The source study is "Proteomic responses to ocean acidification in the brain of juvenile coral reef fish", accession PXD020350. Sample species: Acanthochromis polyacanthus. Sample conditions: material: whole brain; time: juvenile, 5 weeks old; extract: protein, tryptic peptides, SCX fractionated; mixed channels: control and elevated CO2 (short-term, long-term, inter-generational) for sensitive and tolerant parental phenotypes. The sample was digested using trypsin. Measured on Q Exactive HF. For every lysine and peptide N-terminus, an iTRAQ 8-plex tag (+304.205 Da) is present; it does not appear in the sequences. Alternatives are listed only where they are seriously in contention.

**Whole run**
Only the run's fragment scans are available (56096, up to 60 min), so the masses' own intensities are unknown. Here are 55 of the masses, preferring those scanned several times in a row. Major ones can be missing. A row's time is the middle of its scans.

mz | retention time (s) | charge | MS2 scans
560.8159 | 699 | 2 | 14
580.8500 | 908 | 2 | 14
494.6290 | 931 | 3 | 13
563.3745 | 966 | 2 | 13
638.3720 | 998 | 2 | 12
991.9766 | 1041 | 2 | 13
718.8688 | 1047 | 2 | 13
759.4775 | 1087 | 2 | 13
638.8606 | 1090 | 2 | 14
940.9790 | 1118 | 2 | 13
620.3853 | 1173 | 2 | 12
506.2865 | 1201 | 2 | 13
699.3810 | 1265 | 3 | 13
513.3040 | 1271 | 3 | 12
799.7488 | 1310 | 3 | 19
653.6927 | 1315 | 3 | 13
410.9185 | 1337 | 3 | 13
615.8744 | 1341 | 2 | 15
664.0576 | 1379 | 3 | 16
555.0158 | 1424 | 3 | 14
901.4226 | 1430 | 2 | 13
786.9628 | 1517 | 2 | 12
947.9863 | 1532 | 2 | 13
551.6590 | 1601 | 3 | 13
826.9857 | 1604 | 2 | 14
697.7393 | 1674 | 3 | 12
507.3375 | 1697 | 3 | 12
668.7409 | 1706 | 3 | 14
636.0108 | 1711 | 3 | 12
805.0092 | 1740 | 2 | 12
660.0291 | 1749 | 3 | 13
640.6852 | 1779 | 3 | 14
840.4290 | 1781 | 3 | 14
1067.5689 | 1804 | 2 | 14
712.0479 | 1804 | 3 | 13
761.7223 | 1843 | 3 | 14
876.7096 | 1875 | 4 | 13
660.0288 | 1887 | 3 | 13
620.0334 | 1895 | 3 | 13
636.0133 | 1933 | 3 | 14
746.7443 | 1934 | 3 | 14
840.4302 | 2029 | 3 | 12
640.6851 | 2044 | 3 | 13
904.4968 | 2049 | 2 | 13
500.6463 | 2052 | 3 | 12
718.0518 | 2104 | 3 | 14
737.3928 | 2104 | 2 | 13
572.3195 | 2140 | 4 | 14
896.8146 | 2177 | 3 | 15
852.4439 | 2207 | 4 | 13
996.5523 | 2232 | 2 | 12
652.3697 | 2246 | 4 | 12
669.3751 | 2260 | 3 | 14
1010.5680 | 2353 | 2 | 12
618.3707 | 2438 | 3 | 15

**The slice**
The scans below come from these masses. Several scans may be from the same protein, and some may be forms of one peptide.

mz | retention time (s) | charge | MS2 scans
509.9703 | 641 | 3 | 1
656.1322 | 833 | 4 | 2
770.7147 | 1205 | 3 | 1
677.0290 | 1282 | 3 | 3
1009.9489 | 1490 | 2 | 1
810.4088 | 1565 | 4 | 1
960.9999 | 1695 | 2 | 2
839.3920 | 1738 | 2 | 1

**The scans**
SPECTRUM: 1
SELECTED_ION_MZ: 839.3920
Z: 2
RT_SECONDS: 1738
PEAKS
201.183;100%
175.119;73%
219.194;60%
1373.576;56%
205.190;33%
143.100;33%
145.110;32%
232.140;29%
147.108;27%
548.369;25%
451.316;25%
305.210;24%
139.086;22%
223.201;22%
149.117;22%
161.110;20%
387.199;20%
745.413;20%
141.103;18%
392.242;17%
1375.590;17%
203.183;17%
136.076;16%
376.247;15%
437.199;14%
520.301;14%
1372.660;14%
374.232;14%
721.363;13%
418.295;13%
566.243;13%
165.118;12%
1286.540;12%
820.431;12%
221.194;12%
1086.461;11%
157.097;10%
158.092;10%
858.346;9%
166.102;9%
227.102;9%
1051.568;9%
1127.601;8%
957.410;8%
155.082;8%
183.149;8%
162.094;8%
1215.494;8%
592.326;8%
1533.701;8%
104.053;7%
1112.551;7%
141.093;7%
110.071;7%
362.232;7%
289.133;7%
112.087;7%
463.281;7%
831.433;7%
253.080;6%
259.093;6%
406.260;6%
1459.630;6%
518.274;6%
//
Labelled peaks: 175.119 (y(1) +R), 437.199 (y(3) +MM), 566.243 (y(4) +E), 858.346 (y(6) +YE), 957.410 (y(7) +V), 1086.461 (y(8) +E), 1215.494 (y(9) +E), 1286.540 (y(10) +A), 392.242 (b(1) +S), 463.281 (b(2) +A), 592.326 (b(3) +E), 721.363 (b(4) +E), 820.431 (b(5) +V), 1112.551 (b(7) +YE), 158.092 (y(1)-17), 289.133 (y(2)-17), 104.053 (Imm-M), 112.087 (Imm-R-17), 136.076 (Imm-Y), 305.210 (tag ion)
Match: SAEEVYEEMMR, secure
Protein: Bassoon presynaptic cytomatrix protein (BSN, A0A3Q1G4I4)

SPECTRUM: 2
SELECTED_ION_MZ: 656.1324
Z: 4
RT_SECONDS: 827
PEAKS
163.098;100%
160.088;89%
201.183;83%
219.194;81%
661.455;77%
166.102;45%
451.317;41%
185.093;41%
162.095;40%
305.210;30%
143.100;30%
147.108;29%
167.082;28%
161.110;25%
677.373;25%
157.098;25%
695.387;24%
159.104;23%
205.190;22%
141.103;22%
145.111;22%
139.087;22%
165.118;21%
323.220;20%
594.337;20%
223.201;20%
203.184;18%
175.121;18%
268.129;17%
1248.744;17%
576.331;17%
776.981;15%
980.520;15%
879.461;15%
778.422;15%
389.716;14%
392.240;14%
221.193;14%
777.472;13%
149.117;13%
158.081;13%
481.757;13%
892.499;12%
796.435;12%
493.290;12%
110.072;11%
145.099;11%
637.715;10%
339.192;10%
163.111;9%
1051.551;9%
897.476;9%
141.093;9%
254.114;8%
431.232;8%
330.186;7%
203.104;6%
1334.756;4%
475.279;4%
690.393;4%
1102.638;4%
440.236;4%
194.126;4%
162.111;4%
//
Labelled peaks: 451.317 (y(1) +K), 661.455 (y(3) +PL), 776.981 (y(9)^2), 392.240 (b(1) +S), 493.290 (b(2) +T), 594.337 (b(3) +T), 695.387 (b(4) +T), 796.435 (b(5) +T), 897.476 (b(6) +T), 475.279 (b(2)-18), 576.331 (b(3)-18), 677.373 (b(4)-18), 778.422 (b(5)-18), 879.461 (b(6)-18), 980.520 (b(7)-18), 1051.551 (b(8)-18), 892.499 (int(PSSTSK)), 305.210 (tag ion)
Match: STTTTTTAPSSTSKPLK, secure
Protein: Bassoon presynaptic cytomatrix protein (BSN, A0A3Q1G4I4)

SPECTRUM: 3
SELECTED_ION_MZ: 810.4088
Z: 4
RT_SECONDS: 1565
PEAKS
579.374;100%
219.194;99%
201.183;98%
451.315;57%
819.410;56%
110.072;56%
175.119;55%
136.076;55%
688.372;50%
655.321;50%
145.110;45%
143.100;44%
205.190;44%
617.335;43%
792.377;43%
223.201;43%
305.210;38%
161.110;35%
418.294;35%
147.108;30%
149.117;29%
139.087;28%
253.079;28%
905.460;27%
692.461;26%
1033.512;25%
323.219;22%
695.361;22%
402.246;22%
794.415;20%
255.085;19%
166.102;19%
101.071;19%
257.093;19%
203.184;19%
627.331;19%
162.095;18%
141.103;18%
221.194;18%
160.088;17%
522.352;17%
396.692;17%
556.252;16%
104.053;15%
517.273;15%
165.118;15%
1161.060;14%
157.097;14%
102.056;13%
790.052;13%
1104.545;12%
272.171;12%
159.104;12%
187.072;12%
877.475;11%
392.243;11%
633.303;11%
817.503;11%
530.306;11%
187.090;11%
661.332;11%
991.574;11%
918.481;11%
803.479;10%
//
Labelled peaks: 175.119 (y(1) +R), 402.246 (y(4) +GGL), 530.306 (y(5) +Q), 617.335 (y(6) +S), 688.372 (y(7) +A), 819.410 (y(8) +M), 918.481 (y(9) +V), 1033.512 (y(10) +D), 392.243 (b(1) +S), 695.361 (b(4) +STD), 794.415 (b(5) +V), 1161.060 (b(16)^2), 101.071 (Imm-Q), 102.056 (Imm-E), 104.053 (Imm-M), 136.076 (Imm-Y), 305.210 (tag ion)
Match: SSTDVYKGSVEEGEEDVMASQGGLR, probable
Protein: Bassoon presynaptic cytomatrix protein (BSN, A0A3Q1G4I4)

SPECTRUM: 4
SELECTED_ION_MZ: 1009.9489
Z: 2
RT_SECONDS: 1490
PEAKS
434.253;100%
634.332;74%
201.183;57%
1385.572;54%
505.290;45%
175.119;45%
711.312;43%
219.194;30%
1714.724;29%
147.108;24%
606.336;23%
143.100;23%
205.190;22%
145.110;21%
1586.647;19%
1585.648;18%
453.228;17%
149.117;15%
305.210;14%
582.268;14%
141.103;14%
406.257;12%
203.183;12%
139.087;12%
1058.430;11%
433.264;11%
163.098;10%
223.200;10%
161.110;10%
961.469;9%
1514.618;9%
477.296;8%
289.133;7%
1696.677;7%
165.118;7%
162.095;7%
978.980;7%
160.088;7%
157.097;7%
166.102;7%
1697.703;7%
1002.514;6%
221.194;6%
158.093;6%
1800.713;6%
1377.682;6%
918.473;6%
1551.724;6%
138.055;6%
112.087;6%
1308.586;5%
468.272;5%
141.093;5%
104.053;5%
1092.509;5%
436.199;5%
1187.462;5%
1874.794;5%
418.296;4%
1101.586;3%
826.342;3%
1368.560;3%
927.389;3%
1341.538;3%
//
Labelled peaks: 175.119 (y(1) +R), 453.228 (y(3) +FM), 582.268 (y(4) +E), 711.312 (y(5) +E), 826.342 (y(6) +D), 927.389 (y(7) +T), 1058.430 (y(8) +M), 1187.462 (y(9) +E), 1385.572 (y(11) +PT), 1514.618 (y(12) +E), 1585.648 (y(13) +A), 434.253 (b(1) +E), 505.290 (b(2) +A), 634.332 (b(3) +E), 961.469 (b(6) +PTE), 1092.509 (b(7) +M), 1308.586 (b(9) +TD), 158.093 (y(1)-17), 289.133 (y(2)-17), 436.199 (y(3)-17), 1368.560 (y(11)-17), 406.257 (a(1)), 477.296 (a(2)), 606.336 (a(3)), 104.053 (Imm-M), 112.087 (Imm-R-17), 305.210 (tag ion), 1586.647 (y(13) iso1)
Match: EAEPTEMTDEEFMR, secure
Protein: Bassoon presynaptic cytomatrix protein (BSN, A0A3Q1G4I4)

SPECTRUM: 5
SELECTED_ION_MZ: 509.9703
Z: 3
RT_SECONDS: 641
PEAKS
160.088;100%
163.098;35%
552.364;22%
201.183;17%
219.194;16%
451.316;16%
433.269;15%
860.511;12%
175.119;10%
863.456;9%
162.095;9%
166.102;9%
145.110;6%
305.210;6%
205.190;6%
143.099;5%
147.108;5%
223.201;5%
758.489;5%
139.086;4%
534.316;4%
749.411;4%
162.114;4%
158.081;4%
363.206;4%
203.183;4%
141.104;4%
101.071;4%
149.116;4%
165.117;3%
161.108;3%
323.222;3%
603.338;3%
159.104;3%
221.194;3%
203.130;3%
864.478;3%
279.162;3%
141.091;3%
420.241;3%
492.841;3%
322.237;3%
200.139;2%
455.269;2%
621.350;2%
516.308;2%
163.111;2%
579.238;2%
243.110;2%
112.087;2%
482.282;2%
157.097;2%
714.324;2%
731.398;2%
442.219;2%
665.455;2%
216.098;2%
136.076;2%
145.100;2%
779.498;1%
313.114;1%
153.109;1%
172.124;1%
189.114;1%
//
Labelled peaks: 451.316 (y(1) +K), 552.364 (y(2) +T), 665.455 (y(3) +I), 779.498 (y(4) +N), 433.269 (b(1) +Q), 534.316 (b(2) +T), 621.350 (b(3) +S), 749.411 (b(4) +Q), 863.456 (b(5) +N), 516.308 (b(2)-18), 603.338 (b(3)-18), 731.398 (b(4)-18), 101.071 (Imm-Q), 305.210 (tag ion)
Match: QTSQNITK, secure
Protein: Bassoon presynaptic cytomatrix protein (BSN, A0A3Q1G4I4)

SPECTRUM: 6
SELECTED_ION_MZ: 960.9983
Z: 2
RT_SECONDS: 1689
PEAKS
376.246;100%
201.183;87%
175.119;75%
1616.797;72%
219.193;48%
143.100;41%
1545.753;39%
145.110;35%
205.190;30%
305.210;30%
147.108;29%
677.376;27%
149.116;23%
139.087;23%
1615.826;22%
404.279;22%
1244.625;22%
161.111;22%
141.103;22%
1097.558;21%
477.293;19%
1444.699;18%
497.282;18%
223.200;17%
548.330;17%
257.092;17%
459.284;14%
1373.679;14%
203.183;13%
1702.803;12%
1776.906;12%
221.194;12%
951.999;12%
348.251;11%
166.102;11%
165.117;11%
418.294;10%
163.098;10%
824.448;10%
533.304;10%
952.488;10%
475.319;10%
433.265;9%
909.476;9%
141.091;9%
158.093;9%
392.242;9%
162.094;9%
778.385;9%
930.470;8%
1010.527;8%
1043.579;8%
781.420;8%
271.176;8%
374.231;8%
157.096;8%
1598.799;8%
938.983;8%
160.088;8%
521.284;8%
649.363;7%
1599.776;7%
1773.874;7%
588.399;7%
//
Labelled peaks: 175.119 (y(1) +R), 533.304 (y(5)), 781.420 (y(7) +TF), 909.476 (y(8) +Q), 1010.527 (y(9) +T), 1097.558 (y(10) +S), 1244.625 (y(11) +F), 1373.679 (y(12) +E), 1444.699 (y(13) +A), 1545.753 (y(14) +T), 376.246 (b(1) +A), 477.293 (b(2) +T), 548.330 (b(3) +A), 677.376 (b(4) +E), 824.448 (b(5) +F), 158.093 (y(1)-17), 271.176 (y(2)-17), 459.284 (b(2)-18), 348.251 (a(1)), 951.999 (p-18^2), 952.488 (p-17^2), 305.210 (tag ion)
Match: ATAEFSTQTFSSALR, secure
Protein: Bassoon presynaptic cytomatrix protein (BSN, A0A3Q1G4I4)

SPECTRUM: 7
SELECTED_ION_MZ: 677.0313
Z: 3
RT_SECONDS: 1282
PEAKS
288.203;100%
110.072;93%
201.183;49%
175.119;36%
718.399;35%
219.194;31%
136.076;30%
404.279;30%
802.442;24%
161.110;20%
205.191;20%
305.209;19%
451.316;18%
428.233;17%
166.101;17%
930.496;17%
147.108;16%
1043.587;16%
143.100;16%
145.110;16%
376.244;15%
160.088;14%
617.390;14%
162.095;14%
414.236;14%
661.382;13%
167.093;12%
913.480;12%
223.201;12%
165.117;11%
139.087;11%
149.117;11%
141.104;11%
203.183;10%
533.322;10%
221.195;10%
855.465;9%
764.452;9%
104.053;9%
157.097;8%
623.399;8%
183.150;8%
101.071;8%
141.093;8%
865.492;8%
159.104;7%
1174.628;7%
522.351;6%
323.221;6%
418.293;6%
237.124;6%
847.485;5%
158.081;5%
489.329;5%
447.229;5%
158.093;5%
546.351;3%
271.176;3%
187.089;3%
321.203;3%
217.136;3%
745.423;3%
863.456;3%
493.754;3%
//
Labelled peaks: 175.119 (y(1) +R), 288.203 (y(2) +L), 745.423 (y(7)), 802.442 (y(8) +G), 930.496 (y(9) +Q), 1043.587 (y(10) +I), 1174.628 (y(11) +M), 404.279 (b(1) +V), 533.322 (b(2) +E), 661.382 (b(3) +Q), 718.399 (b(4) +G), 855.465 (b(5) +H), 428.233 (b(5)^2), 493.754 (b(6)^2 +M), 158.093 (y(1)-17), 271.176 (y(2)-17), 913.480 (y(9)-17), 101.071 (Imm-Q), 104.053 (Imm-M), 110.072 (Imm-H)
Match: VEQGHMIQGGSVVDLR, secure
Protein: Bassoon presynaptic cytomatrix protein (BSN, A0A3Q1G4I4)

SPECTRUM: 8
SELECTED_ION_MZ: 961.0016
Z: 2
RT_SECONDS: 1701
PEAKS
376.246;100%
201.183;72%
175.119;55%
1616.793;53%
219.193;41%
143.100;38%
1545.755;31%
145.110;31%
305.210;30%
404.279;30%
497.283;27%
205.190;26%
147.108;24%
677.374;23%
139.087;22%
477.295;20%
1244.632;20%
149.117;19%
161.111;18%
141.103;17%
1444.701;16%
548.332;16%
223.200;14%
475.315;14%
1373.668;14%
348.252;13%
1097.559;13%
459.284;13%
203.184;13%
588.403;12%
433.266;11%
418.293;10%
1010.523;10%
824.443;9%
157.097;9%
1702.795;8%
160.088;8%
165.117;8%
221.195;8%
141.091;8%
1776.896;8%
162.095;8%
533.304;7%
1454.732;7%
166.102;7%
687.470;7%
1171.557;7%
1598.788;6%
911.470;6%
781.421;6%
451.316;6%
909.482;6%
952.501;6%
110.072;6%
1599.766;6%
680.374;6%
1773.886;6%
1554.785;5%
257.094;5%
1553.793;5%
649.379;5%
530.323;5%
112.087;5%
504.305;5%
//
The same precursor as scan 6 and at about the same time. The peaks in common include scan 6's y(7), y(8), y(9), y(10), y(11), y(12), y(13) and y(14).
Labelled peaks: 175.119 (y(1) +R), 533.304 (y(5)), 680.374 (y(6) +F), 781.421 (y(7) +T), 909.482 (y(8) +Q), 1010.523 (y(9) +T), 1097.559 (y(10) +S), 1244.632 (y(11) +F), 1373.668 (y(12) +E), 1444.701 (y(13) +A), 1545.755 (y(14) +T), 376.246 (b(1) +A), 477.295 (b(2) +T), 548.332 (b(3) +A), 677.374 (b(4) +E), 824.443 (b(5) +F), 911.470 (b(6) +S), 459.284 (b(2)-18), 530.323 (b(3)-18), 1616.793 (b(13)-17), 348.252 (a(1)), 649.379 (a(4)), 952.501 (p-17^2), 112.087 (Imm-R-17), 305.210 (tag ion)
Match: ATAEFSTQTFSSALR, secure
Protein: Bassoon presynaptic cytomatrix protein (BSN, A0A3Q1G4I4)

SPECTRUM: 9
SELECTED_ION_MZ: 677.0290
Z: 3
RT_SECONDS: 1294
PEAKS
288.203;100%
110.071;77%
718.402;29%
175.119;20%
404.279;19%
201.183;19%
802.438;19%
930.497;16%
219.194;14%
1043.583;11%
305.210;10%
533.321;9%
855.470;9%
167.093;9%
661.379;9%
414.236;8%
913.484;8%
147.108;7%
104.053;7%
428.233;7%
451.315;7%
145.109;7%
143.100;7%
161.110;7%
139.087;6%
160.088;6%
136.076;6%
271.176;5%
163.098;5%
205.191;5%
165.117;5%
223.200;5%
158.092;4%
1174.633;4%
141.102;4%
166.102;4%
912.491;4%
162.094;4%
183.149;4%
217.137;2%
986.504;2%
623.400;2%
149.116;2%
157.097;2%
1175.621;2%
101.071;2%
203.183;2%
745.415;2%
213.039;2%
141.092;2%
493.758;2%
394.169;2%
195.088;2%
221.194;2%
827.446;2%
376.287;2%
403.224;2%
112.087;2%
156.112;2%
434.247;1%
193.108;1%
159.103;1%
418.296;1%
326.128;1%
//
The same precursor as scan 7 and at about the same time. Recurring here: that scan's b(6)^2, y(1), y(2), y(7), y(8), y(9), y(10) and y(11).
Labelled peaks: 175.119 (y(1) +R), 288.203 (y(2) +L), 403.224 (y(3) +D), 745.415 (y(7)), 802.438 (y(8) +G), 930.497 (y(9) +Q), 1043.583 (y(10) +I), 1174.633 (y(11) +M), 404.279 (b(1) +V), 533.321 (b(2) +E), 661.379 (b(3) +Q), 718.402 (b(4) +G), 855.470 (b(5) +H), 428.233 (b(5)^2), 986.504 (b(6) +M), 493.758 (b(6)^2), 158.092 (y(1)-17), 271.176 (y(2)-17), 912.491 (y(9)-18), 376.287 (a(1)), 167.093 (int(GH-28)), 195.088 (int(GH)), 326.128 (int(GHM)), 101.071 (Imm-Q), 104.053 (Imm-M), 110.071 (Imm-H), 112.087 (Imm-R-17), 305.210 (tag ion)
Match: VEQGHMIQGGSVVDLR, secure
Protein: Bassoon presynaptic cytomatrix protein (BSN, A0A3Q1G4I4)

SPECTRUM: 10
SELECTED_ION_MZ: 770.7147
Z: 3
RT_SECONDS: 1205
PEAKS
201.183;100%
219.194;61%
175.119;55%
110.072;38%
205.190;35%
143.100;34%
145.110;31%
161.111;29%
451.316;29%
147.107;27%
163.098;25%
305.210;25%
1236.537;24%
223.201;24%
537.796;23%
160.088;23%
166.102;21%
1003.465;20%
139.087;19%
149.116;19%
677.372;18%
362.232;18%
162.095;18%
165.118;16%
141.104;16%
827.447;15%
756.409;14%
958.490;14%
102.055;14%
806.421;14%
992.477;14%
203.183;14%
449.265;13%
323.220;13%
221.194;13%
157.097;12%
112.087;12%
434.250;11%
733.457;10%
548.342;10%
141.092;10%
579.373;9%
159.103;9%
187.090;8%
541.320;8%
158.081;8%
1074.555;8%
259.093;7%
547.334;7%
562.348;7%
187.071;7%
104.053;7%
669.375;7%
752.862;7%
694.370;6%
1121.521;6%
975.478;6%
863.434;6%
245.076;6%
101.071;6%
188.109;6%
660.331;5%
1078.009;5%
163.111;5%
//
Labelled peaks: 175.119 (y(1) +R), 537.796 (y(10)^2), 752.862 (y(14)^2), 362.232 (b(1) +G), 449.265 (b(2) +S), 548.342 (b(3) +V), 677.372 (b(4) +E), 806.421 (b(5) +E), 863.434 (b(6) +G), 992.477 (b(7) +E), 1121.521 (b(8) +E), 1236.537 (b(9) +D), 541.320 (y(5)-17), 669.375 (y(6)-17), 756.409 (y(7)-17), 827.447 (y(8)-17), 958.490 (y(9)-17), 101.071 (Imm-Q), 102.055 (Imm-E), 104.053 (Imm-M), 112.087 (Imm-R-17), 305.210 (tag ion)
Match: GSVEEGEEDVMASQGGLRR, secure
Protein: Bassoon presynaptic cytomatrix protein (BSN, A0A3Q1G4I4)

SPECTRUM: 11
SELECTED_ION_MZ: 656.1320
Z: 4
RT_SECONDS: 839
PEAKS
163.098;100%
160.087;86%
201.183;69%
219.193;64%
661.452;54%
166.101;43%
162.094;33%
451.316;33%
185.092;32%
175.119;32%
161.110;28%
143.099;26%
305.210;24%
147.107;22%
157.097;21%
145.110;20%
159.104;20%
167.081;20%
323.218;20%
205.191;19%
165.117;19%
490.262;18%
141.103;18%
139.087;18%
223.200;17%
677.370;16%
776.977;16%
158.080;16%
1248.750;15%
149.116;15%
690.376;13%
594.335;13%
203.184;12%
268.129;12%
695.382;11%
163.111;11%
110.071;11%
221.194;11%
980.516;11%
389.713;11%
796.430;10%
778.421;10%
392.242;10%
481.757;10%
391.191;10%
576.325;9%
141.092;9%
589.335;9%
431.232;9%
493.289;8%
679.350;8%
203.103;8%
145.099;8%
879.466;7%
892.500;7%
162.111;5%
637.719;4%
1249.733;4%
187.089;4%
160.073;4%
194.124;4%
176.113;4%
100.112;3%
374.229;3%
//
Same precursor as scan 2 and at about the same time. Shared peaks include scan 2's b(1), b(2), b(3), b(4), b(5), y(1), y(3) and y(9)^2.
Labelled peaks: 451.316 (y(1) +K), 661.452 (y(3) +PL), 776.977 (y(9)^2), 392.242 (b(1) +S), 493.289 (b(2) +T), 594.335 (b(3) +T), 695.382 (b(4) +T), 796.430 (b(5) +T), 576.325 (b(3)-18), 677.370 (b(4)-18), 778.421 (b(5)-18), 879.466 (b(6)-18), 980.516 (b(7)-18), 305.210 (tag ion)
Match: STTTTTTAPSSTSKPLK, secure
Protein: Bassoon presynaptic cytomatrix protein (BSN, A0A3Q1G4I4)

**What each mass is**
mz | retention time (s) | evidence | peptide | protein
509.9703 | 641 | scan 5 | QTSQNITK | BSN
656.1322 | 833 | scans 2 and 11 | STTTTTTAPSSTSKPLK | BSN
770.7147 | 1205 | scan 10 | GSVEEGEEDVMASQGGLRR | BSN
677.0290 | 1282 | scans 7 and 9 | VEQGHMIQGGSVVDLR | BSN
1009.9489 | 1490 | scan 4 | EAEPTEMTDEEFMR | BSN
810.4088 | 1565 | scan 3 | SSTDVYKGSVEEGEEDVMASQGGLR | BSN
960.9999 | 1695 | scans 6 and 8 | ATAEFSTQTFSSALR | BSN
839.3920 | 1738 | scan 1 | SAEEVYEEMMR | BSN

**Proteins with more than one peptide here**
- Scans 1, 2, 3, 4, 5, 6, 7, 8, 9, 10 and 11: 8 peptides of Bassoon presynaptic cytomatrix protein (BSN, A0A3Q1G4I4). These scans cover residues 604-617, 683-708, 942-969, 1032-1039, 1261-1275 and 1414-1429 of its 3661 residues.